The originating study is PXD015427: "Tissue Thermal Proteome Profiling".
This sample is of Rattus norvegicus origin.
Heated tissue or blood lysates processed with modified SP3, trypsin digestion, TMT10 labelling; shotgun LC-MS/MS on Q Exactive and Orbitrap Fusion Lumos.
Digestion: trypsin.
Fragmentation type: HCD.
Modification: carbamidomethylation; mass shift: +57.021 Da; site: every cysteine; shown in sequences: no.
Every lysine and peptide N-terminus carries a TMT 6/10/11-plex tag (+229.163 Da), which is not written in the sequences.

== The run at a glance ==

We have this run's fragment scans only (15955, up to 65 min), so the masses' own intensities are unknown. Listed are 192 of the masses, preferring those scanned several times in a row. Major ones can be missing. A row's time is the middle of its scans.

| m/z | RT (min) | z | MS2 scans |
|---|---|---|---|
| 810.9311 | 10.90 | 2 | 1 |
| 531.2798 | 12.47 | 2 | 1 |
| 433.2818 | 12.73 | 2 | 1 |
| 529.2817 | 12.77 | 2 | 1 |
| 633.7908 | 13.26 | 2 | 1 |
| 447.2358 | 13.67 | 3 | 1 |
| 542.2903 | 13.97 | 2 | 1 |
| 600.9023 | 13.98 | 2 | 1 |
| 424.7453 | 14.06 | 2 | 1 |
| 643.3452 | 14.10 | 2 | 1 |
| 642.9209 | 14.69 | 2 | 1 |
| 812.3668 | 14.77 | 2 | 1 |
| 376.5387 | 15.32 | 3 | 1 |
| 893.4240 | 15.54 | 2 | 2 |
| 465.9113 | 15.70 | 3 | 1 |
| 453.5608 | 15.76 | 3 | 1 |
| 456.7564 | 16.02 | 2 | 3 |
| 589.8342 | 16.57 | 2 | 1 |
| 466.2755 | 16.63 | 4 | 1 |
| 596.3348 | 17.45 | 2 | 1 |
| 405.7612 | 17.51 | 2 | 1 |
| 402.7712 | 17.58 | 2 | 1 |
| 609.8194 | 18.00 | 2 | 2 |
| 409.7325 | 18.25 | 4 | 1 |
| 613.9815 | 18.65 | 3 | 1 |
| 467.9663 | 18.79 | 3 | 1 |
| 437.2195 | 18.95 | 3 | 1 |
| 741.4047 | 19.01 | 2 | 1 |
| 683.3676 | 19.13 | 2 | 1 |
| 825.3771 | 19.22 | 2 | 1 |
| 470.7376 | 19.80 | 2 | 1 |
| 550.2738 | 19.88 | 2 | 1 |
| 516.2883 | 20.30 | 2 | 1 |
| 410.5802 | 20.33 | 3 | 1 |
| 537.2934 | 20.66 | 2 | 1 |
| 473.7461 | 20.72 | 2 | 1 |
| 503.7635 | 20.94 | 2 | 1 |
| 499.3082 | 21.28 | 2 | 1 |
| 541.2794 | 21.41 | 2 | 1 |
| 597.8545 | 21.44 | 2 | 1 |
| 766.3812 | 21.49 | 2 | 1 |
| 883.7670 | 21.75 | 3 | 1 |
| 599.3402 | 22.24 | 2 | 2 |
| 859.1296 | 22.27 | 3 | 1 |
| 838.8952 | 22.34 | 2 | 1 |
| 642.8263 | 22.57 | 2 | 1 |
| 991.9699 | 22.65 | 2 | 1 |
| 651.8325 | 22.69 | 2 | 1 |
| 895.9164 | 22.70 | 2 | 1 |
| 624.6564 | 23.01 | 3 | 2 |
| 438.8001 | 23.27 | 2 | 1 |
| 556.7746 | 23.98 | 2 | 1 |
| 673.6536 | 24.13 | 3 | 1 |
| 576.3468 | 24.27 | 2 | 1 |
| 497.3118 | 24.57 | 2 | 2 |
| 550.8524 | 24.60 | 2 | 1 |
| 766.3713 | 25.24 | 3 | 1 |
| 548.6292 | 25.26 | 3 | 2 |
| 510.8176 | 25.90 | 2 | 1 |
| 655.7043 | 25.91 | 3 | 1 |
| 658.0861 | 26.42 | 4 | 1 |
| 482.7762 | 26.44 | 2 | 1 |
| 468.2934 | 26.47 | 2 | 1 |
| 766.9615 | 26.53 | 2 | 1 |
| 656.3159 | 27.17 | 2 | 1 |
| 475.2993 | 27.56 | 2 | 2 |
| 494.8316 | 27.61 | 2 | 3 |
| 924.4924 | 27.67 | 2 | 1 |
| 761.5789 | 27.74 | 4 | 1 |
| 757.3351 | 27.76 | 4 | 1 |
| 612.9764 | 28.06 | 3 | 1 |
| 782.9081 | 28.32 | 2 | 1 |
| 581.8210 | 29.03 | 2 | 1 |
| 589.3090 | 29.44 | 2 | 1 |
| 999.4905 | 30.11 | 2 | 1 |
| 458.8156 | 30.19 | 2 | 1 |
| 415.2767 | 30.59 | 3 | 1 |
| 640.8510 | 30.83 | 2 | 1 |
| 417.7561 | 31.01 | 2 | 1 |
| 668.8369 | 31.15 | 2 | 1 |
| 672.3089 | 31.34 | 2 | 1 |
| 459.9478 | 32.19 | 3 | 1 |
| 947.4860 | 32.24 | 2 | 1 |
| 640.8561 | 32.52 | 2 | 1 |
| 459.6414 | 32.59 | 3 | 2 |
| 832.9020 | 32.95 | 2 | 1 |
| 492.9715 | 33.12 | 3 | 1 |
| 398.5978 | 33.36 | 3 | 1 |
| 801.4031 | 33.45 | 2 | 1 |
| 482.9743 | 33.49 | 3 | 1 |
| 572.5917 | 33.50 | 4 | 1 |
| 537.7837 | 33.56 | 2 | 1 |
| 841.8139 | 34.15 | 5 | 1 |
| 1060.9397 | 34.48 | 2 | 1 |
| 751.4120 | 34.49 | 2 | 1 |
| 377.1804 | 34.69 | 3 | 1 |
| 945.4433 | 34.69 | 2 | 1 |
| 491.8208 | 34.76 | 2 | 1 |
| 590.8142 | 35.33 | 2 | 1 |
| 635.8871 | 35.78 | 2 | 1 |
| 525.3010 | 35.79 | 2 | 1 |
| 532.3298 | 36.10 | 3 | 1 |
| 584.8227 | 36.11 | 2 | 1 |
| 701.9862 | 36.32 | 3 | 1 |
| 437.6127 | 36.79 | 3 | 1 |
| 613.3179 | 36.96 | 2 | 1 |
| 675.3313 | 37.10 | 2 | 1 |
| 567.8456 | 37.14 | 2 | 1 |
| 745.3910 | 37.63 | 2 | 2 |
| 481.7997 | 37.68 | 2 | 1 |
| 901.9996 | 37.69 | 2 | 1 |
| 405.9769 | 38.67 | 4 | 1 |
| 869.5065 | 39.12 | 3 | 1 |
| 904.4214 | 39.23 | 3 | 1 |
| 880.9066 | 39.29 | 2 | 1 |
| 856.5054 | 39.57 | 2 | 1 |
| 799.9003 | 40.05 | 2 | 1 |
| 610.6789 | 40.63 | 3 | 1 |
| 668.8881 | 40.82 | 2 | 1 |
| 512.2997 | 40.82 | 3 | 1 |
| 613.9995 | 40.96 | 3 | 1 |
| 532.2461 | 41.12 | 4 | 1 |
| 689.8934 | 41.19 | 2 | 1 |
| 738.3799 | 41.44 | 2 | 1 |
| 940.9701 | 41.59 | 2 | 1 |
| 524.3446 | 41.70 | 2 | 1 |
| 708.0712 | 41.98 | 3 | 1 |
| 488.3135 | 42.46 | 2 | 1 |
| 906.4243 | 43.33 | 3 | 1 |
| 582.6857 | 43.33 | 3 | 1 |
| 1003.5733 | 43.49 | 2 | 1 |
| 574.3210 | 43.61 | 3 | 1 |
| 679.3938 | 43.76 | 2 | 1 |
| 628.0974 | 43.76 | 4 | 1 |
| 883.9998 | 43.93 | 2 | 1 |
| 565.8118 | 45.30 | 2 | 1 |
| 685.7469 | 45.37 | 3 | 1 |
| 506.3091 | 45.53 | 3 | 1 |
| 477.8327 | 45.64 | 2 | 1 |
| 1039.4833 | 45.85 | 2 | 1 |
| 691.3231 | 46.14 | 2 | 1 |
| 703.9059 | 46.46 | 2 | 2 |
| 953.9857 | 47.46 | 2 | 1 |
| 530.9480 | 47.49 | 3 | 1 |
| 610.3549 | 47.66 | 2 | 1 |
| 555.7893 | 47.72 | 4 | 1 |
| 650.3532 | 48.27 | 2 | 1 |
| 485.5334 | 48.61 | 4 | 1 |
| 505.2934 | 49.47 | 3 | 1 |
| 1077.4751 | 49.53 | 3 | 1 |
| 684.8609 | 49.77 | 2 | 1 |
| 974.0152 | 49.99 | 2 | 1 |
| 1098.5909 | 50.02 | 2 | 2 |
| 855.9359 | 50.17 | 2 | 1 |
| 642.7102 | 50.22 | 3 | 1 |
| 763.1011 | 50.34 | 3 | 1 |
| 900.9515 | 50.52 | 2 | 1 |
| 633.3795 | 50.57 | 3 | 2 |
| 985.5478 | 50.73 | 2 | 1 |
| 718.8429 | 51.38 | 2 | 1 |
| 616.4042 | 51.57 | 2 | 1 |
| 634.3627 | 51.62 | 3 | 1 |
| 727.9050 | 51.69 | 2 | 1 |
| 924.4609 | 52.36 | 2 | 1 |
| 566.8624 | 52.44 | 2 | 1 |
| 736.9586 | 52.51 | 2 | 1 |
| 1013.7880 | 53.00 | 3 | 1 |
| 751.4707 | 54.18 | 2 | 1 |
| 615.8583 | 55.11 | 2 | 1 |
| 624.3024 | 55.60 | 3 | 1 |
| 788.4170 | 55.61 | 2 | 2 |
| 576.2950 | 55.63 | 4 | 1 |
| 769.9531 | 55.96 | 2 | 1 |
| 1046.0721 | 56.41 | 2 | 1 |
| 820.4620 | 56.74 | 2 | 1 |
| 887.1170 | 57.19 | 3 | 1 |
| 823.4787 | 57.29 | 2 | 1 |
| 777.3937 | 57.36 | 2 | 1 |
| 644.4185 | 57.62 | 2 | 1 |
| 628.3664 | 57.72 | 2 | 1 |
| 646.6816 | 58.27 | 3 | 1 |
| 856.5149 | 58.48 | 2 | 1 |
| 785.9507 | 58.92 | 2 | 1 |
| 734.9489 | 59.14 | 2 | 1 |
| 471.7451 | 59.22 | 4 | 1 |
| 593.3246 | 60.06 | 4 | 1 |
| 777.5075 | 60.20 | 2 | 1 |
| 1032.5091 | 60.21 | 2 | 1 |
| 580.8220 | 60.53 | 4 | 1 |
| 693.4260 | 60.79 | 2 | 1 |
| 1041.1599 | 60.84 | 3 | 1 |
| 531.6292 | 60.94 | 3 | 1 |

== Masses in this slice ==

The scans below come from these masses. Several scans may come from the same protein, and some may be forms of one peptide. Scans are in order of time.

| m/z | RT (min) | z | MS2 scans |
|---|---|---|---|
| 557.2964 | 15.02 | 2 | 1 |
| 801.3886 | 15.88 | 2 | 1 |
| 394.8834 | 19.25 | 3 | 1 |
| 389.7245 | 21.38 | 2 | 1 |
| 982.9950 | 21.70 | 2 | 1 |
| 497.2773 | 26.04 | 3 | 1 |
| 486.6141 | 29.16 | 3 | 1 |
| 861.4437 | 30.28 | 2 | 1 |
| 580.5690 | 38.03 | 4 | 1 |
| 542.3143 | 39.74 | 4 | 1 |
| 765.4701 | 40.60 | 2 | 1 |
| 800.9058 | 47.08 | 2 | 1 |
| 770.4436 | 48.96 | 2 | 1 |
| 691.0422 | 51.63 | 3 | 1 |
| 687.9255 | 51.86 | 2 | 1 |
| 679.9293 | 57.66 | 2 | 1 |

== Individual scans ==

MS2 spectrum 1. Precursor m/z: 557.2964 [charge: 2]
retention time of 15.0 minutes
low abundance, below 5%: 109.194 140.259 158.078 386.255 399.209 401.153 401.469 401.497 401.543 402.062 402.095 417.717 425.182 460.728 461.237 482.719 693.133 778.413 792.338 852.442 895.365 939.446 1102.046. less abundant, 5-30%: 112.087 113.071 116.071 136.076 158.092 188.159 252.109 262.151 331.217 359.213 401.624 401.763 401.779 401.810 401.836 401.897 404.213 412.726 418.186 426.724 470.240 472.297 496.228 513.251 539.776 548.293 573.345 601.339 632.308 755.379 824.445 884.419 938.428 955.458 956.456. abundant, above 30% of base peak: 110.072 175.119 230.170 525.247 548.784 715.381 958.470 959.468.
ID: ELENHSR 98%
Protein: Transcription factor EB (Tfeb, A0A8I6ATP3)
Matched peaks: 110.072: immonium H, 112.087: immonium R-NH3, 158.092: y1-NH3, 175.119: y1, 230.170: cleaved tag, 252.109: int(NH), 262.151: y2, 331.217: a1, 359.213: b1, 399.209: y3, 417.717: b5-H2O^2, 426.724: b5^2, 461.237: b6-H2O^2, 470.240: b6^2, 472.297: b2, 496.228: y4-NH3, 513.251: y4, 548.293: precursor-H2O^2, 548.784: precursor-NH3^2, 573.345: a3, 601.339: b3, 715.381: b4, 755.379: y6, 824.445: a5, 852.442: b5

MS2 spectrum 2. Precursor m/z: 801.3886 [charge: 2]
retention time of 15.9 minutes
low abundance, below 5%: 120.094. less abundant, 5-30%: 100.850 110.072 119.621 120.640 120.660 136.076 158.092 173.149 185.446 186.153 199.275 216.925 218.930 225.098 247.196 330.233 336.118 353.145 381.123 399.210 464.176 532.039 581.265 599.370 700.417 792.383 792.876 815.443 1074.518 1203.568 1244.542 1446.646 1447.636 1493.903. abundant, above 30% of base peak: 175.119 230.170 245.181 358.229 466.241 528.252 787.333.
ID: QLQTDSGDEHSR 99%
Protein: Tetratricopeptide repeat protein 5 (Ttc5, Q5BK48)
Matched peaks: 110.072: immonium H, 158.092: y1-NH3, 175.119: y1, 225.098: int(HS), 230.170: cleaved tag, 330.233: a1, 358.229: b1, 399.210: y3, 528.252: y4, 599.370: b3, 700.417: b4, 787.333: y7, 792.383: precursor-H2O^2, 792.876: precursor-NH3^2, 815.443: b5, 1074.518: b8, 1203.568: b9, 1244.542: y11

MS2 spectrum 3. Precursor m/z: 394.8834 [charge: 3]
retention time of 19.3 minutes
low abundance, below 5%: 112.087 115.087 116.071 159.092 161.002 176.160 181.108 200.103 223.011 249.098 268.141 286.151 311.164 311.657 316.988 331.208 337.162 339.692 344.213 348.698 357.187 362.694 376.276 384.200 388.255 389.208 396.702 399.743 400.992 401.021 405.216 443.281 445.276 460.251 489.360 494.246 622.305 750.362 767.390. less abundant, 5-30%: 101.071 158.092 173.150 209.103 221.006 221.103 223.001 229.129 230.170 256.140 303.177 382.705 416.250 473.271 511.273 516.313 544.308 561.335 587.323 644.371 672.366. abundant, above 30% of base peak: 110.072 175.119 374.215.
ID: WGAQHAGAR 99%
Protein: Ubiquitin conjugating enzyme E2 V1 (Ube2v1l1, A0ABK0LZ33)
Matched peaks: 101.071: immonium Q, 110.072: immonium H, 112.087: immonium R-NH3, 158.092: y1-NH3, 159.092: immonium W, 175.119: y1, 181.108: int(HA-CO), 200.103: int(AQ), 209.103: int(HA), 229.129: y2-NH3, 230.170: cleaved tag, 256.140: y5^2, 286.151: y3-NH3, 303.177: y3, 311.657: y6-NH3^2, 337.162: int(AQH), 357.187: y4-NH3, 374.215: y4, 384.200: y8^2, 388.255: a1, 389.208: precursor-NH3^3, 396.702: b5-NH3^2, 405.216: b5^2, 416.250: b1, 445.276: a2, 473.271: b2, 494.246: y5-NH3, 511.273: y5, 516.313: a3, 544.308: b3, 622.305: y6-NH3, 644.371: a4, 672.366: b4, 750.362: y8-NH3, 767.390: y8

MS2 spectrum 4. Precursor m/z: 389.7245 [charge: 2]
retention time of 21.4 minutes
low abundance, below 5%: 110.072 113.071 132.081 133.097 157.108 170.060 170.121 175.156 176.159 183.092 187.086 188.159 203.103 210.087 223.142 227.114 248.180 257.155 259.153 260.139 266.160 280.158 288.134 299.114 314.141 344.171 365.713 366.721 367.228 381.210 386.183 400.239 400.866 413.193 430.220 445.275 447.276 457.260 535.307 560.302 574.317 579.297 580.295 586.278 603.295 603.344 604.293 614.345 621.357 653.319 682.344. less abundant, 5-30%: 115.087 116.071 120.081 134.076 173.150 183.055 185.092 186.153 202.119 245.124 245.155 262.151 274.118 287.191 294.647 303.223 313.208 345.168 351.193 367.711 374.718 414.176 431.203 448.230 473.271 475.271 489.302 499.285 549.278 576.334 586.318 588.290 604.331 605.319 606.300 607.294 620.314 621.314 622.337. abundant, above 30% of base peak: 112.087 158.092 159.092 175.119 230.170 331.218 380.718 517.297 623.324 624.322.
ID: unknown

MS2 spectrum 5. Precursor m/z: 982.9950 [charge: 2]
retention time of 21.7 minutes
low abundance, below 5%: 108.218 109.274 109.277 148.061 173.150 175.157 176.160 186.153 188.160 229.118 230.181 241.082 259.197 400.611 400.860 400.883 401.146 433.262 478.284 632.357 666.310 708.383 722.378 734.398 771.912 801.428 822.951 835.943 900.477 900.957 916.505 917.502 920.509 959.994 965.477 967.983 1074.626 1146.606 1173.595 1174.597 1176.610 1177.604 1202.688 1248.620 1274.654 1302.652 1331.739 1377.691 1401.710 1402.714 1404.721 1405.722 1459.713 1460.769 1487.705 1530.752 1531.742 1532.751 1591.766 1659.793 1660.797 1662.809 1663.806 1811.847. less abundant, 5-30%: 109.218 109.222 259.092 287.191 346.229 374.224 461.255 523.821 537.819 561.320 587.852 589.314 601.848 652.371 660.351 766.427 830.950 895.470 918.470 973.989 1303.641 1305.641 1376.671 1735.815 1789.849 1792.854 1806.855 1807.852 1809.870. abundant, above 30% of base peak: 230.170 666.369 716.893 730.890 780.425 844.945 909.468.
ID: GSSQAGKQEEVEEE 99%
Protein: Choline transporter-like protein (Slc44a2, A0A8L2QQY0)
Matched peaks: 148.061: y1, 229.118: int(EV), 230.170: cleaved tag, 259.092: y2-H2O, 259.197: a1, 287.191: b1, 346.229: a2, 374.224: b2, 433.262: a3, 461.255: b3, 537.819: b7^2, 561.320: a4, 589.314: b4, 601.848: b8^2, 632.357: a5, 660.351: b5, 666.369: b9^2, 722.378: b10-NH3^2, 730.890: b10^2, 771.912: b11-NH3^2, 780.425: b11^2, 835.943: b12-H2O^2, 844.945: b12^2, 900.957: b13-NH3^2, 909.468: b13^2, 973.989: precursor-H2O^2, 1074.626: b7, 1202.688: b8, 1248.620: y8, 1305.641: y9, 1331.739: b9, 1376.671: y10, 1460.769: b10, 1487.705: y11-NH3, 1591.766: y12, 1660.797: y13-H2O

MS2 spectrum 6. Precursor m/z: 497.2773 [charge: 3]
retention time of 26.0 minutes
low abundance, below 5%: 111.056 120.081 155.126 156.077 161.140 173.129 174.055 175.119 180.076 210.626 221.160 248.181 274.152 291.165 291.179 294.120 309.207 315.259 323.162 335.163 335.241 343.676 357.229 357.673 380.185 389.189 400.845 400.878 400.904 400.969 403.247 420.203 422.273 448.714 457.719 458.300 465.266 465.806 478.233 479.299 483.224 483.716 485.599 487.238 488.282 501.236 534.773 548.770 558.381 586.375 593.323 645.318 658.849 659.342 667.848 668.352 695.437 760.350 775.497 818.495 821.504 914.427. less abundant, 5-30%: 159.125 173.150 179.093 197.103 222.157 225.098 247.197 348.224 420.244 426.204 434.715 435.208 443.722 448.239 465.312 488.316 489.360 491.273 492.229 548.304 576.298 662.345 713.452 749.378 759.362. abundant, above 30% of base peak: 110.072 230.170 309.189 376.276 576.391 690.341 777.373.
ID: W[+31.9898]QNSHSIK 90%
Protein: Ubiquitin conjugating enzyme E2 V1 (Ube2v1l1, A0ABK0LZ33)
Matched peaks: 110.072: immonium H, 197.103: int(SH-CO), 225.098: int(SH), 230.170: cleaved tag, 348.224: y4-H2O^2, 357.229: y4^2, 376.276: y1, 420.244: a1, 448.239: b1, 448.714: b5-H2O^2, 457.719: b5^2, 489.360: y2, 491.273: precursor-H2O^3, 492.229: b6-H2O^2, 501.236: b6^2, 548.304: a2, 548.770: b7-H2O^2, 558.381: y3-H2O, 576.298: b2, 576.391: y3, 662.345: a3, 690.341: b3, 695.437: y4-H2O, 713.452: y4, 749.378: a4, 759.362: b4-H2O, 760.350: b4-NH3, 777.373: b4, 914.427: b5

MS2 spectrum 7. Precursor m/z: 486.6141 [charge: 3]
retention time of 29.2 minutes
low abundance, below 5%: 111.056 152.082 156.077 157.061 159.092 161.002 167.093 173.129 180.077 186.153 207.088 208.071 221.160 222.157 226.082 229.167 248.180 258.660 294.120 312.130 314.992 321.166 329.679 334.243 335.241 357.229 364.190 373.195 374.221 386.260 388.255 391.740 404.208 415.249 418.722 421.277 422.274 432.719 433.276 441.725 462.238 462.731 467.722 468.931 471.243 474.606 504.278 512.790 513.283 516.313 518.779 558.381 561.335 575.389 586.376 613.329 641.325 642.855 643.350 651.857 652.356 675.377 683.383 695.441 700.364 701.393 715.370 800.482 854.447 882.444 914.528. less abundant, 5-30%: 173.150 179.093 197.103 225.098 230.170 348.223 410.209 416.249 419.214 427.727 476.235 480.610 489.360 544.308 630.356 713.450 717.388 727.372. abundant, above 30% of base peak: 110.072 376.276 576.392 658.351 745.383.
Relative to scan 6, this peptide measures about 31.99 Da lighter. Shared peaks include that scan's y1, y2, y3, y4 and y4^2. Moved by the same mass: that scan's b1 to 416.249, b2 to 544.308, b3 to 658.351, b4 to 745.383, b5 to 882.444.
ID: WQNSHSIK 99%
Protein: Ubiquitin conjugating enzyme E2 V1 (Ube2v1l1, A0ABK0LZ33)
Matched peaks: 110.072: immonium H, 159.092: immonium W, 197.103: int(SH-CO), 207.088: int(SH-H2O), 225.098: int(SH), 230.170: cleaved tag, 294.120: int(SHS-H2O), 312.130: int(SHS), 348.223: y4-H2O^2, 357.229: y4^2, 376.276: y1, 388.255: a1, 391.740: y5-H2O^2, 416.249: b1, 432.719: b5-H2O^2, 441.725: b5^2, 476.235: b6-H2O^2, 480.610: precursor-H2O^3, 489.360: y2, 512.790: y7-H2O^2, 513.283: y7-NH3^2, 516.313: a2, 544.308: b2, 558.381: y3-H2O, 576.392: y3, 630.356: a3, 641.325: b3-NH3, 658.351: b3, 695.441: y4-H2O, 713.450: y4, 717.388: a4, 727.372: b4-H2O, 745.383: b4, 800.482: y5, 854.447: a5, 882.444: b5, 914.528: y6

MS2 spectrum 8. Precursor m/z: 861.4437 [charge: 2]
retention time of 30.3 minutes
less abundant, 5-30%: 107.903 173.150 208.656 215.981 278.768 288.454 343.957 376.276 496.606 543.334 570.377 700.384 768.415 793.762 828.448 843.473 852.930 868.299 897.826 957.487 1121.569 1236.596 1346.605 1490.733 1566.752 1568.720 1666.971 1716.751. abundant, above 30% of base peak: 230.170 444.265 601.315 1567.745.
ID: QQDVQEEMEK 99%
Protein: Tetratricopeptide repeat protein 5 (Ttc5, Q5BK48)
Matched peaks: 230.170: cleaved tag, 376.276: y1, 601.315: b3, 700.384: b4, 828.448: b5, 852.930: precursor-NH3^2, 957.487: b6, 1121.569: y7, 1236.596: y8, 1346.605: b9

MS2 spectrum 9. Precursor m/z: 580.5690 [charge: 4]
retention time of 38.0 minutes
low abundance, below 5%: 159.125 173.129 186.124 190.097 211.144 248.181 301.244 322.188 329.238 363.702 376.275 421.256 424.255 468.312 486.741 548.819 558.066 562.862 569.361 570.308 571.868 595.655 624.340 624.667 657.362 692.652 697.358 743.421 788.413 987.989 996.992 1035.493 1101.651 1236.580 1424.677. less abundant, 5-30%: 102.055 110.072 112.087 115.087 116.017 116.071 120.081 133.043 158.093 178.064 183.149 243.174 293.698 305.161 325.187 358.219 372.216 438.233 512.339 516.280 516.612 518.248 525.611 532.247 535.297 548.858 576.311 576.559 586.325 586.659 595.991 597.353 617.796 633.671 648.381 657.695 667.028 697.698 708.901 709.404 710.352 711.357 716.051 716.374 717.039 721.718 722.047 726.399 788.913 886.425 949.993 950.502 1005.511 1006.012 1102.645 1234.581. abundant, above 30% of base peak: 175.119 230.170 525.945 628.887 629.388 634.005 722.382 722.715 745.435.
ID: VREECCPGKPLNVFR 99%
Protein: Leucine--tRNA ligase, cytoplasmic (Lars1, Q5PPJ6)
Matched peaks: 102.055: immonium E, 112.087: immonium R-NH3, 120.081: immonium F, 133.043: immonium C(cam), 158.093: y1-NH3, 175.119: y1, 230.170: cleaved tag, 243.174: b2^2, 301.244: a1, 305.161: y2-NH3, 322.188: y2, 325.187: int(PLN), 329.238: b1, 363.702: b4-NH3^2, 372.216: b4^2, 421.256: y3, 424.255: int(PLNV), 468.312: b2-NH3, 512.339: int(PGK), 525.611: b9^3, 532.247: b6^2, 535.297: y4, 576.311: precursor-NH3^4, 576.559: precursor-NH3^4 M+1, 595.655: b11^3, 597.353: b3-NH3, 628.887: y9^2, 629.388: y9^2 M+1, 633.671: b12^3, 648.381: y5, 708.901: y10^2, 709.404: y10^2 M+1, 726.399: b4-NH3, 743.421: b4, 745.435: y6, 788.913: y11^2, 886.425: b5-NH3

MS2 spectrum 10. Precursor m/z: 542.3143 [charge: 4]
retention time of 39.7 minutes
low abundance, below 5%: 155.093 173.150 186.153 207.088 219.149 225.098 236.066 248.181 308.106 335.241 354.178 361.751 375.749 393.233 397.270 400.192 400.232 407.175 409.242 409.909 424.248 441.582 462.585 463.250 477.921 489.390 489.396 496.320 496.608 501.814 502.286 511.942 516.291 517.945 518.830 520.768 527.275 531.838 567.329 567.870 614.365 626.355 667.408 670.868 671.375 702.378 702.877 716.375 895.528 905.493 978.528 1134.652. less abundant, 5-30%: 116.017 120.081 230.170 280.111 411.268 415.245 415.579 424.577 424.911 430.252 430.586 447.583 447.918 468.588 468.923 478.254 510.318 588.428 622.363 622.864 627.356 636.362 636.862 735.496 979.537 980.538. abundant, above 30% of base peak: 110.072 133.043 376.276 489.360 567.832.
ID: YKAPTDHCFVLK 99%
Protein: Amyloid beta A4 precursor protein-binding family B member 1-interacting protein (Apbb1ip, A0ABK0L790)
Matched peaks: 110.072: immonium H, 120.081: immonium F, 133.043: immonium C(cam), 230.170: cleaved tag, 280.111: int(CF-CO), 308.106: int(CF), 375.749: b2^2, 376.276: y1, 393.233: b1, 407.175: int(CFV), 411.268: b3^2, 424.577: b7^3, 424.911: b7^3 M+1, 477.921: b8^3, 489.360: y2, 510.318: b5^2, 567.832: b6^2, 588.428: y3, 627.356: b7-H2O^2, 636.362: b7^2, 636.862: b7^2 M+1, 716.375: b8^2, 735.496: y4, 895.528: y5, 1134.652: b6

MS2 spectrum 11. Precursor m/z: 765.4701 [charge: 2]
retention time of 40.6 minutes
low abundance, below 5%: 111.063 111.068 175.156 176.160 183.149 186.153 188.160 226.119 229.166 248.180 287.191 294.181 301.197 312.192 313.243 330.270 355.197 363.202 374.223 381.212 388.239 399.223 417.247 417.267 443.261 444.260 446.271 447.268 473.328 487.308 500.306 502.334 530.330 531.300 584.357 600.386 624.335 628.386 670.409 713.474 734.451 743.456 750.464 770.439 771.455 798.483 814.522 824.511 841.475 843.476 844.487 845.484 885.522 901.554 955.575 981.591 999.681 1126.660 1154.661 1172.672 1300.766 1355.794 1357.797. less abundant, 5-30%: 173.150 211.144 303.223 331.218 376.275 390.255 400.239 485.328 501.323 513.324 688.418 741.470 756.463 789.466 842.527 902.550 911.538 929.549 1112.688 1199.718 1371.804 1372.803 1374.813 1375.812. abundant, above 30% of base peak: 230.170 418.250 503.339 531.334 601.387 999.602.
ID: TSIPLTSPQK 99%
Protein: Ganglioside GM2 activator (Gm2a, A0A8I6A5G9)
Matched peaks: 183.149: int(IP-CO), 211.144: int(IP), 226.119: int(PQ), 230.170: cleaved tag, 294.181: int(PLT-H2O), 303.223: a1, 312.192: int(PLT), 331.218: b1, 376.275: y1, 390.255: a2, 399.223: int(PLTS), 400.239: b2-H2O, 418.250: b2, 443.261: y6-NH3^2, 487.308: y2-NH3, 500.306: y7^2, 503.339: a3, 513.324: b3-H2O, 531.334: b3, 584.357: y3-NH3, 601.387: y3, 624.335: int(PLTSPQ), 628.386: b4, 670.409: y4-H2O, 688.418: y4, 713.474: a5, 741.470: b5, 756.463: precursor-H2O^2, 771.455: y5-H2O, 789.466: y5, 824.511: b6-H2O, 885.522: y6-NH3, 901.554: a7, 902.550: y6, 911.538: b7-H2O, 929.549: b7, 981.591: y7-H2O, 999.602: y7, 1112.688: y8, 1126.660: a9, 1154.661: b9, 1199.718: y9

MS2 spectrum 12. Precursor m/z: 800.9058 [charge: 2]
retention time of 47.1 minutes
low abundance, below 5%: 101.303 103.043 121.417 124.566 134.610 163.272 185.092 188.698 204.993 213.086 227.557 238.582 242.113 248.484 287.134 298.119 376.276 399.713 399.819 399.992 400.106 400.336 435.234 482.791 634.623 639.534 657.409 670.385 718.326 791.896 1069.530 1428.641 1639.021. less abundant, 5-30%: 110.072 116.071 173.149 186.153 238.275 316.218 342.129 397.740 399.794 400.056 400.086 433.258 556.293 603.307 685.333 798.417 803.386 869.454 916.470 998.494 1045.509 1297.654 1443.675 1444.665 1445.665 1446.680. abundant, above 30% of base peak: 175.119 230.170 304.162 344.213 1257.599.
ID: NPDELAEALDER 99%
Protein: PDZ domain-containing protein GIPC1 (Gipc1, Q9Z254)
Matched peaks: 175.119: y1, 185.092: int(PD-CO), 213.086: int(PD), 230.170: cleaved tag, 287.134: y2-NH3, 304.162: y2, 316.218: a1, 342.129: int(PDE), 344.213: b1, 556.293: b3, 603.307: y5, 685.333: b4, 791.896: precursor-H2O^2, 798.417: b5, 803.386: y7, 869.454: b6, 916.470: y8, 998.494: b7, 1045.509: y9, 1069.530: b8, 1257.599: y11, 1297.654: b10

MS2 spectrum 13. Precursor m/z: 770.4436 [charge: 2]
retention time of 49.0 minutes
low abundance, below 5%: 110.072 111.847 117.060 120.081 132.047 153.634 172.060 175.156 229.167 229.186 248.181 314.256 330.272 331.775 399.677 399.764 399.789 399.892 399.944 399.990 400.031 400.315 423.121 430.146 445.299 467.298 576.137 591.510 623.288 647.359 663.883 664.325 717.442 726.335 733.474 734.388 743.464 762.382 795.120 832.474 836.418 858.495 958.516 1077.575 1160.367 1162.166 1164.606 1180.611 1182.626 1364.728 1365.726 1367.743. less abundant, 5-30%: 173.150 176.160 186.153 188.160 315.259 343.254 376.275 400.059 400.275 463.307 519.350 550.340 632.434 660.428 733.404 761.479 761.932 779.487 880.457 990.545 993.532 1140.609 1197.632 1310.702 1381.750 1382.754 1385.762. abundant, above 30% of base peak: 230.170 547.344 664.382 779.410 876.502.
ID: LGFITN[+0.9840]NSSK 99%
Protein: Glycerol-3-phosphate phosphatase (Pgp, D3ZDK7)
Matched peaks: 120.081: immonium F, 230.170: cleaved tag, 315.259: a1, 343.254: b1, 376.275: y1, 400.275: b2, 445.299: y2-H2O, 463.307: y2, 519.350: a3, 547.344: b3, 550.340: y3, 632.434: a4, 647.359: y4-NH3, 660.428: b4, 664.382: y4, 743.464: b5-H2O, 761.479: b5, 761.932: precursor-NH3^2, 762.382: y5-NH3, 779.410: y5, 858.495: b6-H2O, 876.502: b6, 880.457: y6, 990.545: b7, 993.532: y7, 1077.575: b8, 1140.609: y8, 1164.606: b9, 1180.611: y9-NH3, 1197.632: y9

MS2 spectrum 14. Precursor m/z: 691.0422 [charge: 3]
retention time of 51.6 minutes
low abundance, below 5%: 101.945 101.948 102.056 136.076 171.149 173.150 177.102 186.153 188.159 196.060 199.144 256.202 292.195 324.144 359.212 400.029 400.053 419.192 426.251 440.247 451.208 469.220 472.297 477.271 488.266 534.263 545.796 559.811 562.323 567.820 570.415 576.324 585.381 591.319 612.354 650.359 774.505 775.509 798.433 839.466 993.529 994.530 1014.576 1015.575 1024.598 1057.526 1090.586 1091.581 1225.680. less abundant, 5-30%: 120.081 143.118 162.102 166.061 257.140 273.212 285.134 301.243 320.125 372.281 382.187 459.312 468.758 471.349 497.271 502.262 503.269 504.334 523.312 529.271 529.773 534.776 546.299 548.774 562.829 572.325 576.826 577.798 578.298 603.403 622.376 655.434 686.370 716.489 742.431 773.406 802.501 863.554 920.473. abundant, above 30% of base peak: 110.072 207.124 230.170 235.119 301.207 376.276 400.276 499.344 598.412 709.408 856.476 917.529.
ID: AVVVGFDPHFSYM[+15.9949]K 99%
Protein: Glycerol-3-phosphate phosphatase (Pgp, D3ZDK7)
Matched peaks: 110.072: immonium H, 120.081: immonium F, 136.076: immonium Y, 171.149: int(VV-CO), 199.144: int(VV), 207.124: int(PH-CO), 230.170: cleaved tag, 235.119: int(PH), 257.140: int(HF-CO), 273.212: a1, 285.134: int(HF), 301.207: b1, 320.125: int(GFD), 372.281: a2, 376.276: y1, 382.187: int(PHF), 400.276: b2, 419.192: int(VGFD), 459.312: y2-CH4SO, 469.220: int(PHFS), 471.349: a3, 497.271: y6-CH4SO^2, 499.344: b3, 523.312: y2, 529.271: y6^2, 545.796: y7-CH4SO^2, 570.415: a4, 576.324: b9^2, 576.826: b9^2 M+1, 577.798: y7^2, 578.298: y7^2 M+1, 598.412: b4, 622.376: y3-CH4SO, 655.434: b5, 686.370: y3, 709.408: y4-CH4SO, 773.406: y4, 774.505: a6, 775.509: a6 M+1, 802.501: b6, 856.476: y5-CH4SO, 917.529: b7, 920.473: y5, 993.529: y6-CH4SO, 994.530: y6-CH4SO M+1, 1014.576: b8, 1015.575: b8 M+1, 1057.526: y6, 1090.586: y7-CH4SO
Looks chimeric with: VQDLGHGCIFLVQK, 3+, precursor 691.40. Ions: 504.334: y2, 572.325: b3, 603.403: y3, 716.489: y4, 742.431: b5, 863.554: y5

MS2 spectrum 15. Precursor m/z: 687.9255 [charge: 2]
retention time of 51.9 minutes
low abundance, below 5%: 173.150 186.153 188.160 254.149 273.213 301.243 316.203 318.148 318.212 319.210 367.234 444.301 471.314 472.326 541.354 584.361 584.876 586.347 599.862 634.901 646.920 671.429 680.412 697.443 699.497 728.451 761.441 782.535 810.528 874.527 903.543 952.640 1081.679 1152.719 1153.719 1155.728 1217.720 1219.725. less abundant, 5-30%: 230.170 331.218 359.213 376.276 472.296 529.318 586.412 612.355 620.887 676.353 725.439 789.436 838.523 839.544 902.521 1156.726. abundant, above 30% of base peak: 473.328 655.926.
ID: ELGM[+15.9949]LIPK 99%
Protein: Transcription factor EB (Tfeb, A0A8I6ATP3)
Matched peaks: 230.170: cleaved tag, 318.148: int(LGM[+15.9949]), 331.218: a1, 359.213: b1, 376.276: y1, 444.301: a2, 472.296: b2, 473.328: y2, 529.318: b3, 586.412: y3, 612.355: b4-CH4SO, 655.926: precursor-CH4SO^2, 676.353: b4, 699.497: y4, 725.439: b5-CH4SO, 761.441: a5, 782.535: y5-CH4SO, 789.436: b5, 838.523: b6-CH4SO, 874.527: a6, 902.521: b6, 952.640: y7-CH4SO

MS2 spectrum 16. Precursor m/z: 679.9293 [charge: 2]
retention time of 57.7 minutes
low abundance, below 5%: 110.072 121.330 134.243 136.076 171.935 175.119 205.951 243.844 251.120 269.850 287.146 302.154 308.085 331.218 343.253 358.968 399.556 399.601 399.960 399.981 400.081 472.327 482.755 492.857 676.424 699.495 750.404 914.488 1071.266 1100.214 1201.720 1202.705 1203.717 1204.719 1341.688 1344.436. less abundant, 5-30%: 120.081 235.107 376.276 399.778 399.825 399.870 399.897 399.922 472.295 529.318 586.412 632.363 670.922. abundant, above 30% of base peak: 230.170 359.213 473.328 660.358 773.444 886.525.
Compared with scan 15, the neutral mass is about 15.99 Da lighter. Shared peaks include scan 15's b1, b2, b3, y1, y2, y3 and y4. Moved by the same mass: that scan's b4 to 660.358, b5 to 773.444, b6 to 886.525.
ID: ELGMLIPK 99%
Protein: Transcription factor EB (Tfeb, A0A8I6ATP3)
Matched peaks: 230.170: cleaved tag, 302.154: int(LGM), 331.218: a1, 359.213: b1, 376.276: y1, 472.295: b2, 473.328: y2, 529.318: b3, 586.412: y3, 632.363: a4, 660.358: b4, 670.922: precursor-H2O^2, 699.495: y4, 773.444: b5, 886.525: b6

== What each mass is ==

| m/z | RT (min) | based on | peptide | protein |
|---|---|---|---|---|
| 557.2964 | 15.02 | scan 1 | ELENHSR | Tfeb |
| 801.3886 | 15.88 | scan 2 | QLQTDSGDEHSR | Ttc5 |
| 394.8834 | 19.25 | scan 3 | WGAQHAGAR | Ube2v1l1 |
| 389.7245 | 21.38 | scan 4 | no label | - |
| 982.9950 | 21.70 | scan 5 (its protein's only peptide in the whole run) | GSSQAGKQEEVEEE | Slc44a2 (rests on one peptide) |
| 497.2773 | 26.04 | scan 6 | W[+31.9898]QNSHSIK | Ube2v1l1 |
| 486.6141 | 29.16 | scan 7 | WQNSHSIK | Ube2v1l1 |
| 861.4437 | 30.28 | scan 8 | QQDVQEEMEK | Ttc5 |
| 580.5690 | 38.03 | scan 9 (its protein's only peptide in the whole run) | VREECCPGKPLNVFR | Lars1 (rests on one peptide) |
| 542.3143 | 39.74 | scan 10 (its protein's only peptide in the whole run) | YKAPTDHCFVLK | Apbb1ip (rests on one peptide) |
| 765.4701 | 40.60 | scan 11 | TSIPLTSPQK | Gm2a |
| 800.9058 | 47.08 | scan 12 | NPDELAEALDER | Gipc1 |
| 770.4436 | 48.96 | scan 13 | LGFITN[+0.9840]NSSK | Pgp |
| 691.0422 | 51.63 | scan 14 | AVVVGFDPHFSYM[+15.9949]K | Pgp |
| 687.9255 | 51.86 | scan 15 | ELGM[+15.9949]LIPK | Tfeb |
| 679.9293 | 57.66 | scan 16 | ELGMLIPK | Tfeb |

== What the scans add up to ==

- Scans 1, 15 and 16: 2 peptides of Transcription factor EB (Tfeb, A0A8I6ATP3). These scans cover residues 409-416 and 449-455 of its 628 residues.
- Scans 2 and 8: 2 peptides of Tetratricopeptide repeat protein 5 (Ttc5, Q5BK48). These scans cover residues 43-52 and 148-159 of its 440 residues.
- Scans 3, 6 and 7: 2 peptides of Ubiquitin conjugating enzyme E2 V1 (Ube2v1l1, A0ABK0LZ33). These scans cover residues 25-33 and 335-342 of its 371 residues.
- Scans 13 and 14: 2 peptides of Glycerol-3-phosphate phosphatase (Pgp, D3ZDK7). These scans cover residues 63-72 and 167-180 of its 321 residues.